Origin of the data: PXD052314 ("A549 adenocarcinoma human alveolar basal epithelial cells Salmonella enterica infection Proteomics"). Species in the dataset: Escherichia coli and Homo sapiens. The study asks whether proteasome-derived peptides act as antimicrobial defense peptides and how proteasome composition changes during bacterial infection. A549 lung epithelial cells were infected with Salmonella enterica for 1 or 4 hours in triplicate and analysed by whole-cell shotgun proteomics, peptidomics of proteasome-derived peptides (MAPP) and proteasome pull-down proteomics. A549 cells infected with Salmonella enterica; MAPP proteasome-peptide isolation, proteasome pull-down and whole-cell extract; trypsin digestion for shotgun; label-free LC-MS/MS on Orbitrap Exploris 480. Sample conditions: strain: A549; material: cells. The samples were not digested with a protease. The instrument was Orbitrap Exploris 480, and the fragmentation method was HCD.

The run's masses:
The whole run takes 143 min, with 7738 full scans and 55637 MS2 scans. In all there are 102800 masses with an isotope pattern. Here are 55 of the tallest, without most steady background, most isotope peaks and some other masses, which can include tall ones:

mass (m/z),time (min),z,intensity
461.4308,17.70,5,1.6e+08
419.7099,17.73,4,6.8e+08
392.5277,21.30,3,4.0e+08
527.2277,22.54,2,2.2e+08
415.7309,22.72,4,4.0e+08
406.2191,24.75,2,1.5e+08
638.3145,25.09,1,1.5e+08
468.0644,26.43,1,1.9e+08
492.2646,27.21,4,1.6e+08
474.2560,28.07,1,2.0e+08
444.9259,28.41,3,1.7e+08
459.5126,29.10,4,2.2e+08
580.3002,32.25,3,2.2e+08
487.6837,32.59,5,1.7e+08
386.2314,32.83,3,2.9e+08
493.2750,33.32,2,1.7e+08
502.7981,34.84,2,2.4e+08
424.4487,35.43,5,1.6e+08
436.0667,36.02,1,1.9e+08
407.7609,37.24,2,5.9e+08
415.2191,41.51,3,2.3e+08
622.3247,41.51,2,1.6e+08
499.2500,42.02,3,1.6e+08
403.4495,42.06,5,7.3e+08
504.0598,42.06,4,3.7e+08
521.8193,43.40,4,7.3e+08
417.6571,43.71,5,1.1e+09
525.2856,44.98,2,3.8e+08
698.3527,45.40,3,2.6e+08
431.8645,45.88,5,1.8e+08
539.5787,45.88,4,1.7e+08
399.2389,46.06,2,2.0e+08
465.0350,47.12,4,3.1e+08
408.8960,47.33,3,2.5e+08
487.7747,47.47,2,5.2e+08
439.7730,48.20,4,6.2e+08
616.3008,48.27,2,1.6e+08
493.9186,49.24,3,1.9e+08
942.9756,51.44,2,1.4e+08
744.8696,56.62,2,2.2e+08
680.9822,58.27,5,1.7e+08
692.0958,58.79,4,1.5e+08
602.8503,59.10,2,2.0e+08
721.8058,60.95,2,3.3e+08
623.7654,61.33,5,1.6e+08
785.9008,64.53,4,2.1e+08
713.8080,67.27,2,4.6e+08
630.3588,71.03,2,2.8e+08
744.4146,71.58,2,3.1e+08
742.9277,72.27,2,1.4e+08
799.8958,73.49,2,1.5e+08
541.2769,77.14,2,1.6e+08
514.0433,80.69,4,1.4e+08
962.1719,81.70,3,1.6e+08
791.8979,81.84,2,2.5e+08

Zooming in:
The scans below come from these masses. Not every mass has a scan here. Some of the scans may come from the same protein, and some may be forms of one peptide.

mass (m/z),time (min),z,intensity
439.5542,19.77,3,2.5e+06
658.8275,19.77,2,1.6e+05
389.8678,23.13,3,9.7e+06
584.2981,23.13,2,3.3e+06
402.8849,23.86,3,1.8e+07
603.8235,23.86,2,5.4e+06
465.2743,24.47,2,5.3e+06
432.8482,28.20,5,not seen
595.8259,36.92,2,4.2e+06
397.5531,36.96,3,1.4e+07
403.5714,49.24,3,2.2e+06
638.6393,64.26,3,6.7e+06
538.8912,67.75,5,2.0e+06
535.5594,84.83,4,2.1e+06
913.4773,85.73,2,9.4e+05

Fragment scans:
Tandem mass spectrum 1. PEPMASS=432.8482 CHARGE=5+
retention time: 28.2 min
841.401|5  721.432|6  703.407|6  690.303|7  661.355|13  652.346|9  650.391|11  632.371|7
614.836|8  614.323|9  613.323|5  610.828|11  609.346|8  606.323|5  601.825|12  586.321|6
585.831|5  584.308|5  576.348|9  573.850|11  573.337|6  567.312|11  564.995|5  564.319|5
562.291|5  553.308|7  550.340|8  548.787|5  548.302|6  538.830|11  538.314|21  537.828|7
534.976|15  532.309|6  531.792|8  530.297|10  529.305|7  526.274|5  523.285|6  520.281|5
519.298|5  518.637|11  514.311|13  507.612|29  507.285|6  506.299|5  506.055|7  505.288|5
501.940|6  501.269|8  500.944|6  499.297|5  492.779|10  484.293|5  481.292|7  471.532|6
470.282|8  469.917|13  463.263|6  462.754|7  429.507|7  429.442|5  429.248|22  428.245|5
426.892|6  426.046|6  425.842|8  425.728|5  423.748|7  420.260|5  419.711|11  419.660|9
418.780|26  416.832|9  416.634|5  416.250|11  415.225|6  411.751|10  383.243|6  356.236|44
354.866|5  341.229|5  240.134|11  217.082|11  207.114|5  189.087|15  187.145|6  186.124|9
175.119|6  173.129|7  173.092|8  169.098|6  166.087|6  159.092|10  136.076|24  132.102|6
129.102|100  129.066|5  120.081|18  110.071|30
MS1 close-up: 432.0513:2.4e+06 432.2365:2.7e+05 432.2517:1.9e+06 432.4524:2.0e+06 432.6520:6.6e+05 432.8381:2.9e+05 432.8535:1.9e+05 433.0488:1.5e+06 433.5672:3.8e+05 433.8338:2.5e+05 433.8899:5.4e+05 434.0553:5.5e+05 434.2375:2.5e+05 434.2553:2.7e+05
Hits:
* RLAEHERVAASTQPLGRIR, fairly confident
Source protein: RING finger protein 214 (RNF214, Q8ND24)
Annotation: 110.071 = H immonium, 175.119 = y1, 341.229 = b3, 354.866 = b9+++, 356.236 = y6++, 411.751 = y7-NH3++, 420.260 = y7++, 429.248 = precursor-H2O^5, 429.442 = precursor-NH3^5, 484.293 = y4-NH3, 514.311 = y9++, 518.637 = y14+++, 523.285 = b9-NH3++, 531.792 = b9++, 564.319 = y15+++, 567.312 = b10++, 601.825 = b11-H2O++, 610.828 = b11++, 652.346 = b12-H2O++, 661.355 = b12++

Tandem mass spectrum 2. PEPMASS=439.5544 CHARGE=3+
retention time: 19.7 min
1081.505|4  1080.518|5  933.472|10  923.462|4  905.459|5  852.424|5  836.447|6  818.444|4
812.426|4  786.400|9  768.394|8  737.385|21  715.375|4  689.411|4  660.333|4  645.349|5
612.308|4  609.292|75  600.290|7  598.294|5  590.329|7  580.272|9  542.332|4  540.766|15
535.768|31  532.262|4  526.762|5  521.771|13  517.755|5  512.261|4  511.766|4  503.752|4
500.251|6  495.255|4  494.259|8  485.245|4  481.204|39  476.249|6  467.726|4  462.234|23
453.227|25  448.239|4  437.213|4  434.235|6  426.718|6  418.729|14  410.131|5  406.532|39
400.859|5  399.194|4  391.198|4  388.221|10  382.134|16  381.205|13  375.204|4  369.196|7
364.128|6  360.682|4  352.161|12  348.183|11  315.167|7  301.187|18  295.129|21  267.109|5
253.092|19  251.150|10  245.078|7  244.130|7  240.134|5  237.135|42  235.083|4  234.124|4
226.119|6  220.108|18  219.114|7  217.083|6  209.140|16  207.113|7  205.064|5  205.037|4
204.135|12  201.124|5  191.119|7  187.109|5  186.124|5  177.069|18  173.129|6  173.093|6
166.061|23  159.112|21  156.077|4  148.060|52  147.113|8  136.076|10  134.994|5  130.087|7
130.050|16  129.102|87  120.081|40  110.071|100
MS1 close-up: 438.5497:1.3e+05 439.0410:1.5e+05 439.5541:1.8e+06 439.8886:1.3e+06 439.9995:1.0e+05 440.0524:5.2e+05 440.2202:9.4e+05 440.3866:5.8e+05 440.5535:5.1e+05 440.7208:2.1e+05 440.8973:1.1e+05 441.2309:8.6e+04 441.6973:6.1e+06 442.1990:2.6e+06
Hits:
* VHDEVKDKAFE, confident
Source protein: Proteasome subunit alpha type-3 (PSMA3, P25788)
Annotation: 110.071 = H immonium, 120.081 = F immonium, 130.050 = y1-H2O, 148.060 = y1, 191.119 = internal-AF-CO, 209.140 = a2, 217.083 = internal-DE-CO, 219.114 = internal-AF, 237.135 = b2, 244.130 = internal-KD, 245.078 = internal-DE, 253.092 = internal-HD, 295.129 = y2, 315.167 = internal-DKA, 352.161 = b3, 360.682 = y6-NH3++, 364.128 = internal-HDE-H2O, 369.196 = y6++, 382.134 = internal-HDE, 406.532 = y10+++, 418.729 = y7++, 462.234 = internal-DKAF, 476.249 = b8++, 481.204 = b4, 494.259 = y4, 511.766 = b9++, 540.766 = y9++, 580.272 = b5, 600.290 = y10-H2O++, 609.292 = y5, 737.385 = y6, 818.444 = y7-H2O, 836.447 = y7, 933.472 = b8-H2O, 1080.518 = y9

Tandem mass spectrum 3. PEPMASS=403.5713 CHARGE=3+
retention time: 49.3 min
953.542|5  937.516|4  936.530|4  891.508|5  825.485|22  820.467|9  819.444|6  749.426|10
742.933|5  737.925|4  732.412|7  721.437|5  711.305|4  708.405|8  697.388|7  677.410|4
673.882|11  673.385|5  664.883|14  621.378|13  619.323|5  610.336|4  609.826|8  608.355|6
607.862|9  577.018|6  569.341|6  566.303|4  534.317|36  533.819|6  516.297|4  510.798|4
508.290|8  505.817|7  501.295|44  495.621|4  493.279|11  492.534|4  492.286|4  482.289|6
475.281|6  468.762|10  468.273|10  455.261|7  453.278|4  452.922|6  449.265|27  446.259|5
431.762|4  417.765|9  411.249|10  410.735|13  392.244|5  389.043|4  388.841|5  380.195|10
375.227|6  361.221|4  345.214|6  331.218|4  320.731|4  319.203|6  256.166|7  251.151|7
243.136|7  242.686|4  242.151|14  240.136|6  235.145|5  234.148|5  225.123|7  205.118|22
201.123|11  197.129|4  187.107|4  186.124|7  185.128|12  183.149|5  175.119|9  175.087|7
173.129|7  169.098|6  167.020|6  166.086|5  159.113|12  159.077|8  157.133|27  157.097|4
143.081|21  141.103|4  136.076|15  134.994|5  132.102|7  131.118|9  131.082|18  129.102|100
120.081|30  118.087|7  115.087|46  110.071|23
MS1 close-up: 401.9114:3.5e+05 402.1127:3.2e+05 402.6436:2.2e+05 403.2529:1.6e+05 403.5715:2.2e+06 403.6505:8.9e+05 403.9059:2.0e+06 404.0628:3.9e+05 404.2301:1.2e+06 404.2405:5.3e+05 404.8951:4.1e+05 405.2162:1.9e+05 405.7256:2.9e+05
Hits:
* AALQKLEHLSV, confident
Source protein: Protein flightless-1 homolog (FLII, Q13045)
Annotation: 110.071 = H immonium, 115.087 = a2, 118.087 = y1, 143.081 = b2, 187.107 = y2-H2O, 205.118 = y2, 256.166 = b3, 380.195 = internal-LEH, 446.259 = b8++, 455.261 = y4, 468.273 = y8-H2O++, 468.762 = y8-NH3++, 493.279 = internal-LEHL, 508.290 = internal-KLEH, 533.819 = y9++, 566.303 = y5-H2O, 569.341 = y10++, 697.388 = y6, 825.485 = y7, 891.508 = b8, 936.530 = y8-NH3, 953.542 = y8

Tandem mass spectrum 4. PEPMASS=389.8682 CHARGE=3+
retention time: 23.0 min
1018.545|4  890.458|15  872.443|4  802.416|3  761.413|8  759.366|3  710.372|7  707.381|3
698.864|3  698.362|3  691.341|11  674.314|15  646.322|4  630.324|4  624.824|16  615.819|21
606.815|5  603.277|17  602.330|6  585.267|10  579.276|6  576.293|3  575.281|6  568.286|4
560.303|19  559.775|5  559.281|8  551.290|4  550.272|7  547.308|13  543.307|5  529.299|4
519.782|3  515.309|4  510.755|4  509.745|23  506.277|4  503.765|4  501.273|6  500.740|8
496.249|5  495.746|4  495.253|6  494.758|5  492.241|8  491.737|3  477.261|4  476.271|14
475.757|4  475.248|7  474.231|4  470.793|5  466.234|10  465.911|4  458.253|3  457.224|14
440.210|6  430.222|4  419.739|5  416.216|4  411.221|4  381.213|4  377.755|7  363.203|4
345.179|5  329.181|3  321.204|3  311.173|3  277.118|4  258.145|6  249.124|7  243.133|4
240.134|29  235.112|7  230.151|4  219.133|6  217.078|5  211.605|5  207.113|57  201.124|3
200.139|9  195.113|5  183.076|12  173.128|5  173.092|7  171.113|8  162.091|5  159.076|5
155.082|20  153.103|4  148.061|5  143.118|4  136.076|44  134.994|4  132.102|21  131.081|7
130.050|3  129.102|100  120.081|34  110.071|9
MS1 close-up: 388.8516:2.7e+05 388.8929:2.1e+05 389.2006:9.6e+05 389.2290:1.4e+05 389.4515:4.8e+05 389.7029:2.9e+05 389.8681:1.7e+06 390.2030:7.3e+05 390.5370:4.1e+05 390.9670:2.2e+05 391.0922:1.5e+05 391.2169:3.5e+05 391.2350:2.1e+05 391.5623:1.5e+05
Hits:
* EAEKYAKESL, confident
Source protein: Proteasome subunit alpha type-3 (PSMA3, P25788)
Annotation: 132.102 = y1, 136.076 = Y immonium, 173.092 = a2, 183.076 = b2-H2O, 201.124 = y2-H2O, 219.133 = y2, 311.173 = internal-AEK-H2O, 329.181 = internal-AEK, 345.179 = internal-KES, 363.203 = internal-KYA, 411.221 = y7-NH3++, 416.216 = internal-AKES, 419.739 = y7++, 440.210 = b4-H2O, 466.234 = b8-H2O++, 476.271 = y4, 492.241 = internal-AEKY, 509.745 = b9-H2O++, 519.782 = y9++, 529.299 = y5-H2O, 547.308 = y5, 603.277 = b5-H2O, 674.314 = b6-H2O, 710.372 = y6, 802.416 = b7-H2O

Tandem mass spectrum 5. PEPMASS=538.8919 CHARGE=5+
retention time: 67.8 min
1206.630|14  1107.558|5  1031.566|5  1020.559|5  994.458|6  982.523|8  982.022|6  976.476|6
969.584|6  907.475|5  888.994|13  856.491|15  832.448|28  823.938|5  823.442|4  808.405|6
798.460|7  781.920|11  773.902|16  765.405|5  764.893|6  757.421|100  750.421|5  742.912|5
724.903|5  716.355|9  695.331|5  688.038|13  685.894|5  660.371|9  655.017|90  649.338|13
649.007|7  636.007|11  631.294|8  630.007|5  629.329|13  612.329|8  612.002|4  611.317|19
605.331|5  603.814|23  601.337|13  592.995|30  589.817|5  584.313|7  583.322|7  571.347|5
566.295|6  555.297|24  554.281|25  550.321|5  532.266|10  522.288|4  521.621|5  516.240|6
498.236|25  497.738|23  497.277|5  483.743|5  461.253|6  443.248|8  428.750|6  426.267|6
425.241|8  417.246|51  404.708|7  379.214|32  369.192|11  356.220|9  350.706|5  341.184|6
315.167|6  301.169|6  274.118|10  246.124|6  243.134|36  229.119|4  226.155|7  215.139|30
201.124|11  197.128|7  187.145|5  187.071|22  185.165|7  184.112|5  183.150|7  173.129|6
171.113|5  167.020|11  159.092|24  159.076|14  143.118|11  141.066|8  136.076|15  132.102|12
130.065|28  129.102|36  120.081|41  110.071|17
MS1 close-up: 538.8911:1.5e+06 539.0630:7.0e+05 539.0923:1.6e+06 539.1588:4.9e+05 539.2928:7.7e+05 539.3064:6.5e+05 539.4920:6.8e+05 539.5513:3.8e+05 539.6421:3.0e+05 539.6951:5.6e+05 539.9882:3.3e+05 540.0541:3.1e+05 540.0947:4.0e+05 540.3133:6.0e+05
Hits:
* LELSWVGELTNGRHEIVPKDIRE, confident
Source protein: Proteasome subunit alpha type-3 (PSMA3, P25788)
Annotation: 110.071 = H immonium, 159.076 = internal-GE-CO, 159.092 = W immonium, 173.129 = internal-LS-CO, 187.071 = internal-GE, 197.128 = internal-VP, 201.124 = internal-LS, 215.139 = a2, 226.155 = internal-PK, 229.119 = internal-DI, 243.134 = b2, 246.124 = internal-SW-CO, 274.118 = internal-SW, 341.184 = internal-PKD, 356.220 = b3, 379.214 = y6++, 417.246 = y3, 425.241 = b4-H2O, 428.750 = y7++, 443.248 = b4, 521.621 = y13+++, 532.266 = y4, 555.297 = y14+++, 592.995 = y15+++, 601.337 = a5, 611.317 = b5-H2O, 612.329 = b16+++, 629.329 = b5, 636.007 = y16+++, 655.017 = y17+++, 660.371 = y5, 688.038 = y18+++, 724.903 = y12++, 757.421 = y6, 781.920 = y13++, 823.442 = y14-H2O++, 823.938 = y14-NH3++, 832.448 = y14++, 856.491 = y7, 888.994 = y15++, 969.584 = y8, 982.022 = y17++, 982.523 = y17++ isotope, 1031.566 = y18++

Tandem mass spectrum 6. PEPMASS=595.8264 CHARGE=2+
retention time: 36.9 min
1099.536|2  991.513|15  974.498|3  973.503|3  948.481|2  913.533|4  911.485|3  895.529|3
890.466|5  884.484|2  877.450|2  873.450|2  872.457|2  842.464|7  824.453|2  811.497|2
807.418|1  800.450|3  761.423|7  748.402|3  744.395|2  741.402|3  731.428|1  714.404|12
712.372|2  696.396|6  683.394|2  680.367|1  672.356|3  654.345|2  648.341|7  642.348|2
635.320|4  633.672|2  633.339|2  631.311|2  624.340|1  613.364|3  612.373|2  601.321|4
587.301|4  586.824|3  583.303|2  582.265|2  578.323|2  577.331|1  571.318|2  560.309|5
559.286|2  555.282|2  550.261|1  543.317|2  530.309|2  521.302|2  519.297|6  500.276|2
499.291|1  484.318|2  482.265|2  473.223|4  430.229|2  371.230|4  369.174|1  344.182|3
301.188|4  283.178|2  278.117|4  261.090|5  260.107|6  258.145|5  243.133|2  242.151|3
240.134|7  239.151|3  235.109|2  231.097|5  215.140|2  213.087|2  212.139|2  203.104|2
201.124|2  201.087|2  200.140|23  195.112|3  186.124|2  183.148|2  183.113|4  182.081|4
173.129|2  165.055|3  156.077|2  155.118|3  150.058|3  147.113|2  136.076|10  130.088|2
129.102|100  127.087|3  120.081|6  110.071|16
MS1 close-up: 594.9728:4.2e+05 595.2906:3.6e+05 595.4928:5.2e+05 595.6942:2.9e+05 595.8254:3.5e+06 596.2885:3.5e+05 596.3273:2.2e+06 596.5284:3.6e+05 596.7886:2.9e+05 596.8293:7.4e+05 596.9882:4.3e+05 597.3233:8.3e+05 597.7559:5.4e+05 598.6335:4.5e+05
Hits:
* AKTEIEKLQM, confident
Source protein: Proteasome subunit alpha type-3 (PSMA3, P25788)
Annotation: 150.058 = y1, 183.113 = b2-NH3, 200.140 = b2, 260.107 = y2-H2O, 261.090 = y2-NH3, 278.117 = y2, 283.178 = b3-H2O, 301.188 = b3, 344.182 = internal-TEI, 371.230 = internal-IEK, 430.229 = b4, 473.223 = internal-TEIE, 499.291 = internal-EKLQ, 500.276 = internal-EIEK, 519.297 = y4, 521.302 = b9++, 543.317 = b5, 560.309 = y9++, 586.824 = precursor-H2O++, 631.311 = y5-NH3, 648.341 = y5, 654.345 = b6-H2O, 672.356 = b6, 744.395 = y6-NH3, 761.423 = y6, 800.450 = b7, 872.457 = y7-H2O, 890.466 = y7, 895.529 = b8-H2O, 913.533 = b8, 973.503 = y8-H2O, 974.498 = y8-H2O isotope, 991.513 = y8

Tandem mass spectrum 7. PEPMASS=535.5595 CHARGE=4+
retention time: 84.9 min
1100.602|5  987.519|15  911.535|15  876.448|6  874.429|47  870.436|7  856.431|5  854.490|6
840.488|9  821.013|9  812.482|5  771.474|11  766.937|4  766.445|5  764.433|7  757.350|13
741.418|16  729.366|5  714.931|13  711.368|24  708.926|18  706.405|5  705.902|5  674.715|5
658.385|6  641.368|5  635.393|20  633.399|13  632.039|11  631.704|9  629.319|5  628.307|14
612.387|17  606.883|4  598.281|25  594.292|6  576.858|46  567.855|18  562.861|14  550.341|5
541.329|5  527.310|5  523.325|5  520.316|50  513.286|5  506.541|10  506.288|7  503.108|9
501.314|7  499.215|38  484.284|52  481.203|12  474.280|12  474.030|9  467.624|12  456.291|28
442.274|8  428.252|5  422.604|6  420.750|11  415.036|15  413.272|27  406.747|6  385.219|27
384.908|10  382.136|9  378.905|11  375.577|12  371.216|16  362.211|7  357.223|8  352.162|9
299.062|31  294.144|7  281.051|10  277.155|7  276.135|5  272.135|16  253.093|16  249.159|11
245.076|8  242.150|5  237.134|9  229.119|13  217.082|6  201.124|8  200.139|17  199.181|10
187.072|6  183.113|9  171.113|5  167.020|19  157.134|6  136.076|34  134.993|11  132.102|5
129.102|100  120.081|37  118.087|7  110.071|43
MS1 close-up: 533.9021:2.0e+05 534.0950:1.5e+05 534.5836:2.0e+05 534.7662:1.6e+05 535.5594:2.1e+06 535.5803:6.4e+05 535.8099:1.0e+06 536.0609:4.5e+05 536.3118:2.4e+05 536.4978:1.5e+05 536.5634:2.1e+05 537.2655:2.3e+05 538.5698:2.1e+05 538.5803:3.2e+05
Hits:
* RDIVKEVAKIIYIVHDEV, confident
Source protein: Proteasome subunit alpha type-3 (PSMA3, P25788)
Annotation: 110.071 = H immonium, 118.087 = y1, 136.076 = Y immonium, 171.113 = internal-VA, 200.139 = internal-AK, 217.082 = internal-DE-CO, 229.119 = y2-H2O, 237.134 = internal-VH, 245.076 = internal-DE, 249.159 = internal-IY-CO, 253.093 = internal-HD, 272.135 = b2, 277.155 = internal-IY, 352.162 = internal-VHD, 357.223 = a3, 362.211 = b6-H2O++, 371.216 = b6++, 382.136 = internal-HDE, 384.908 = b10+++, 385.219 = b3, 420.750 = b7++, 422.604 = b11+++, 428.252 = internal-KEVA, 456.291 = a4, 481.203 = y4-H2O, 484.284 = b4, 499.215 = y4, 520.316 = b9++, 567.855 = b10-H2O++, 576.858 = b10++, 598.281 = y5, 612.387 = b5, 631.704 = b16+++, 632.039 = b16+++ isotope, 633.399 = b11++, 641.368 = y11-H2O++, 674.715 = b17+++, 711.368 = y6, 714.931 = b12++, 741.418 = b6, 771.474 = b13++, 821.013 = b14++, 840.488 = b7, 874.429 = y7, 911.535 = b8, 987.519 = y8, 1100.602 = y9

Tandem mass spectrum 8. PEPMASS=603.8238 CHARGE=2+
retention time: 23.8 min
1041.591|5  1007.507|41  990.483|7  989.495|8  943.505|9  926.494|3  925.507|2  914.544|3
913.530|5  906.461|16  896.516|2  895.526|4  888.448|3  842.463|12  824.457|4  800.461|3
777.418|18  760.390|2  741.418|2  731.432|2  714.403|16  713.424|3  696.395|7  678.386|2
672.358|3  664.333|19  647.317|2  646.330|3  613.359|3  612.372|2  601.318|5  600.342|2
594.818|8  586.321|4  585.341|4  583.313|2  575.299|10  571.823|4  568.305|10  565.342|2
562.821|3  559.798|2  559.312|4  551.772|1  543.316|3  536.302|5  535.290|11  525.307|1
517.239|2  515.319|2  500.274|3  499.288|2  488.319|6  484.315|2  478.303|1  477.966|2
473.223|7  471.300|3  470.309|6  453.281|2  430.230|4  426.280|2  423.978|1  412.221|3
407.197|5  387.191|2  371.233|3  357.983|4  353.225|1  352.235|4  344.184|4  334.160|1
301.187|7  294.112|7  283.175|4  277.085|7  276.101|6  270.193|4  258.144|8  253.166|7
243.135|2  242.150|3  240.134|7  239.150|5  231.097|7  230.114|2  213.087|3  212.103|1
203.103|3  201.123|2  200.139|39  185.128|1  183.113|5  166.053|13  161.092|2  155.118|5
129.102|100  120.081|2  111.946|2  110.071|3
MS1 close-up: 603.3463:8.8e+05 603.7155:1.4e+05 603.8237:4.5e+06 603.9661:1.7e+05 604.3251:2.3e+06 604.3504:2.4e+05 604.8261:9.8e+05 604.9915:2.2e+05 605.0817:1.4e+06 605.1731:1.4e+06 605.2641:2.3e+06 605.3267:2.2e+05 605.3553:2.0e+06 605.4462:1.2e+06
Relative to scan 6, this peptide measures about 15.99 Da heavier. Shared peaks include scan 6's b2, b3, b4, b5, b6 and b8. Shifted by that mass: that scan's y1 to 166.053, y2 to 294.112, y4 to 535.290, y5 to 664.333, y6 to 777.418.
Hits:
* AKTEIEKLQM(ox), confident
Source protein: Proteasome subunit alpha type-3 (PSMA3, P25788)
Annotation: 166.053 = y1, 183.113 = b2-NH3, 200.139 = b2, 203.103 = internal-TE-CO, 213.087 = internal-TE-H2O, 230.114 = y2-CH4SO, 231.097 = internal-TE, 240.134 = internal-EK-H2O, 242.150 = internal-LQ, 243.135 = internal-EI, 258.144 = internal-EK, 276.101 = y2-H2O, 277.085 = y2-NH3, 283.175 = b3-H2O, 294.112 = y2, 301.187 = b3, 344.184 = internal-TEI, 407.197 = y3, 412.221 = b4-H2O, 430.230 = b4, 473.223 = internal-TEIE, 484.315 = internal-IEKL, 499.288 = internal-EKLQ, 500.274 = internal-EIEK, 515.319 = a5, 525.307 = b5-H2O, 535.290 = y4, 536.302 = y9-CH4SO++, 543.316 = b5, 559.798 = y9-NH3++, 568.305 = y9++, 571.823 = precursor-CH4SO++, 594.818 = precursor-H2O++, 664.333 = y5, 672.358 = b6, 713.424 = y6-CH4SO, 760.390 = y6-NH3, 777.418 = y6, 842.463 = y7-CH4SO, 888.448 = y7-H2O, 895.526 = b8-H2O, 896.516 = b8-NH3, 906.461 = y7, 913.530 = b8, 943.505 = y8-CH4SO, 989.495 = y8-H2O, 990.483 = y8-NH3, 1007.507 = y8, 1041.591 = b9

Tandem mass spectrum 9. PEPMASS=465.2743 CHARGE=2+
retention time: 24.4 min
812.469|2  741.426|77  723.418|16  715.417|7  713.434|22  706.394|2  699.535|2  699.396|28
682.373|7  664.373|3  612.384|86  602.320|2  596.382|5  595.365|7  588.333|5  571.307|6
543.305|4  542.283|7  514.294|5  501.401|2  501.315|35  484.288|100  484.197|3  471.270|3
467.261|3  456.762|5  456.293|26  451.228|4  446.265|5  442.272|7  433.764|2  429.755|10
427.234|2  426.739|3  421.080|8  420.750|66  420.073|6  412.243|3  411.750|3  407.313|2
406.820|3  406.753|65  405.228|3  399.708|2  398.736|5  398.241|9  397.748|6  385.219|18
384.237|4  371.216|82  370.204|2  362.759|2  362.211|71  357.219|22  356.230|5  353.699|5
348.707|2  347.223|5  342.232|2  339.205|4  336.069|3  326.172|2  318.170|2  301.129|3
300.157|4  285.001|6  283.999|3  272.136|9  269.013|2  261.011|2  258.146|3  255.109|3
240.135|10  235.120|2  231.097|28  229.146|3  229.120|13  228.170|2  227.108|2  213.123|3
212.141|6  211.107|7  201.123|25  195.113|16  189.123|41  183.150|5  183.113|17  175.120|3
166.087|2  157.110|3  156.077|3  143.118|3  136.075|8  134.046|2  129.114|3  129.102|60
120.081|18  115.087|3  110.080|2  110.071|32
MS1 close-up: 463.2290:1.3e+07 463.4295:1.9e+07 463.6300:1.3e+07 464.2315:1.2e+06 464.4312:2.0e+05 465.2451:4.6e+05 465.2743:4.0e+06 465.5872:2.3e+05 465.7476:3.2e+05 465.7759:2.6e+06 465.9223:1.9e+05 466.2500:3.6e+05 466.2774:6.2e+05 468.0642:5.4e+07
Compared with scan 7, this peptide measures about 1209.67 Da lighter. Shared peaks include scan 7's b2, b3, b4, b5, b6, b6++ and b7++.
Hits:
* RDIVKEVA, confident
Source protein: Proteasome subunit alpha type-3 (PSMA3, P25788)
Annotation: 129.114 = a1, 189.123 = y2, 201.123 = internal-DI-CO, 228.170 = internal-VK, 229.120 = internal-DI, 240.135 = internal-KE-H2O, 255.109 = b2-NH3, 258.146 = internal-KE, 272.136 = b2, 300.157 = y3-H2O, 318.170 = y3, 362.211 = b6-H2O++, 371.216 = b6++, 385.219 = b3, 411.750 = b7-H2O++, 420.750 = b7++, 446.265 = y4, 456.293 = a4, 456.762 = precursor-NH3++, 467.261 = b4-NH3, 484.288 = b4, 612.384 = b5, 713.434 = a6, 723.418 = b6-H2O, 741.426 = b6

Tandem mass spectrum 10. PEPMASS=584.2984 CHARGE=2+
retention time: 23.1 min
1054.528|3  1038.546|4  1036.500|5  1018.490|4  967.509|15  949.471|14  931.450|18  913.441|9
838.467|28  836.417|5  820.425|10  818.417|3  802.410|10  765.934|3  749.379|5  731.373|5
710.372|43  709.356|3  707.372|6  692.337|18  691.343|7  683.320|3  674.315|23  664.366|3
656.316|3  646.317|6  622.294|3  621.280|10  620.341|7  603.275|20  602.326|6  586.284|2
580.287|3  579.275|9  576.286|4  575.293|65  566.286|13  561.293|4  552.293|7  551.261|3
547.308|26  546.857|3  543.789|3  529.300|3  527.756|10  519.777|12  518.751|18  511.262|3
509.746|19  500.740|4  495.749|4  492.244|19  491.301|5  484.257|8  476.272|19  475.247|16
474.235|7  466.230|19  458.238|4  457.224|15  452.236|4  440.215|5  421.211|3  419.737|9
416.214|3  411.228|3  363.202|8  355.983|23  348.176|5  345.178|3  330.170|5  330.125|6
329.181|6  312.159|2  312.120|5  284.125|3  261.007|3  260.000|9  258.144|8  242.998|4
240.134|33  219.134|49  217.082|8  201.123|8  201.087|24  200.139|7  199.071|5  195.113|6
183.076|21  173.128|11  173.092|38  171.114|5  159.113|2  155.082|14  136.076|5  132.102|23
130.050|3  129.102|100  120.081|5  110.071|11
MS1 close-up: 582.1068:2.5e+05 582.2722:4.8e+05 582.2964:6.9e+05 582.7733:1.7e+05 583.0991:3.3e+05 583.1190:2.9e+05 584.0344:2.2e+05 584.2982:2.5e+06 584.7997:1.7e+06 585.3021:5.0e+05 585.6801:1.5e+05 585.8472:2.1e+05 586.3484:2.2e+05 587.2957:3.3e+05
Same neutral mass as scan 4, in a different charge state and at about the same time. Recurring here: that scan's y1, y2, y4, y5, y6, y7++ and y9++.
Hits:
* EAEKYAKESL, confident
Source protein: Proteasome subunit alpha type-3 (PSMA3, P25788)
Annotation: 132.102 = y1, 136.076 = Y immonium, 173.092 = a2, 183.076 = b2-H2O, 199.071 = internal-ES-H2O, 200.139 = internal-AK, 201.087 = b2, 201.123 = y2-H2O, 217.082 = internal-ES, 219.134 = y2, 240.134 = internal-EK-H2O, 258.144 = internal-EK, 312.120 = b3-H2O, 329.181 = internal-AEK, 330.170 = y3-H2O, 345.178 = internal-KES, 348.176 = y3, 363.202 = internal-KYA, 411.228 = y7-NH3++, 416.214 = internal-AKES, 419.737 = y7++, 421.211 = internal-EKY, 440.215 = b4-H2O, 466.230 = b8-H2O++, 476.272 = y4, 484.257 = y8++, 491.301 = internal-KYAK, 492.244 = internal-AEKY, 509.746 = b9-H2O++, 511.262 = y9-NH3++, 518.751 = b9++, 519.777 = y9++, 529.300 = y5-H2O, 547.308 = y5, 575.293 = precursor-H2O++, 603.275 = b5-H2O, 674.315 = b6-H2O, 710.372 = y6, 802.410 = b7-H2O, 820.425 = b7, 838.467 = y7, 931.450 = b8-H2O, 949.471 = b8, 967.509 = y8, 1018.490 = b9-H2O, 1036.500 = b9, 1038.546 = y9

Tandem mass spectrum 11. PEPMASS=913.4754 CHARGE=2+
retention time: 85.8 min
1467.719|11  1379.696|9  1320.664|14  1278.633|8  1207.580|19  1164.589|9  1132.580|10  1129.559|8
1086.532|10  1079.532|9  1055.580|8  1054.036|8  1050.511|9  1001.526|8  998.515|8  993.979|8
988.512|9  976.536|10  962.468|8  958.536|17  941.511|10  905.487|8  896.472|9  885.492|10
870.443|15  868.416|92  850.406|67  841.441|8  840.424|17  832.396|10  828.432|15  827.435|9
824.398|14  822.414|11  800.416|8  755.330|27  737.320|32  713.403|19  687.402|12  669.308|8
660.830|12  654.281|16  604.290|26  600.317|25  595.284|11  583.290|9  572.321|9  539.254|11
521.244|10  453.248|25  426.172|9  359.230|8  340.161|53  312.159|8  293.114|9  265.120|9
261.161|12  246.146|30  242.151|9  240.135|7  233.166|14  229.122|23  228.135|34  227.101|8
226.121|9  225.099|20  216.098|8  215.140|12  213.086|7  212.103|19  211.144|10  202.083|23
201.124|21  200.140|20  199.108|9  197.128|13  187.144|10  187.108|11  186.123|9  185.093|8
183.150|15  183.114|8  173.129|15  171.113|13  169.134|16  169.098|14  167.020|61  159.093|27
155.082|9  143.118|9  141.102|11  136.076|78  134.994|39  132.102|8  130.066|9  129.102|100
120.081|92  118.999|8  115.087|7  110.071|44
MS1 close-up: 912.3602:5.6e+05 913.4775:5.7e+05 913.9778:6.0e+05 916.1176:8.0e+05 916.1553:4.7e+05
Hits:
* SHNSIDTIPNQLFINL, confident
Source protein: Protein flightless-1 homolog (FLII, Q13045)
Annotation: 110.071 = H immonium, 120.081 = F immonium, 132.102 = y1, 225.099 = b2, 228.135 = y2-H2O, 229.122 = y2-NH3, 246.146 = y2, 340.161 = internal-PNQ, 359.230 = y3, 426.172 = b4, 453.248 = internal-IPNQ, 521.244 = b5-H2O, 539.254 = b5, 595.284 = b11-H2O++, 600.317 = internal-PNQLF, 604.290 = b11++, 654.281 = b6, 660.830 = b12++, 713.403 = internal-PNQLFI, 737.320 = b7-H2O, 755.330 = b7, 840.424 = a8, 850.406 = b8-H2O, 868.416 = b8, 941.511 = y8-NH3, 958.536 = y8, 1079.532 = b10, 1207.580 = b11, 1320.664 = b12, 1467.719 = b13

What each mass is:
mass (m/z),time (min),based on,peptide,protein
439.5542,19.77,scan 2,VHDEVKDKAFE,PSMA3
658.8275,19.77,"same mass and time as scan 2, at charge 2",VHDEVKDKAFE,PSMA3
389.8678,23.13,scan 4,EAEKYAKESL,PSMA3
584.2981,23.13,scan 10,EAEKYAKESL,PSMA3
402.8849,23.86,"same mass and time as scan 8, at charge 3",AKTEIEKLQM(ox),PSMA3
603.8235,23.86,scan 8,AKTEIEKLQM(ox),PSMA3
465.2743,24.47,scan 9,RDIVKEVA,PSMA3
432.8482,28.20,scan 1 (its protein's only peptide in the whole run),RLAEHERVAASTQPLGRIR,RNF214 (rests on one peptide)
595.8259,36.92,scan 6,AKTEIEKLQM,PSMA3
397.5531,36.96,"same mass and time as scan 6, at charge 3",AKTEIEKLQM,PSMA3
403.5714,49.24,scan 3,AALQKLEHLSV,FLII
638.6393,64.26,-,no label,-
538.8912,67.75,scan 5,LELSWVGELTNGRHEIVPKDIRE,PSMA3
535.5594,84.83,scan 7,RDIVKEVAKIIYIVHDEV,PSMA3
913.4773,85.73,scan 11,SHNSIDTIPNQLFINL,FLII

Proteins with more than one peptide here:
- Scans 2, 4, 5, 6, 7, 8, 9 and 10: 6 peptides of Proteasome subunit alpha type-3 (PSMA3, P25788). These scans cover residues 173-182 and 188-244 of its 255 residues.
- Scans 3 and 11: 2 peptides of Protein flightless-1 homolog (FLII, Q13045). These scans cover residues 53-63 and 135-150 of its 1269 residues.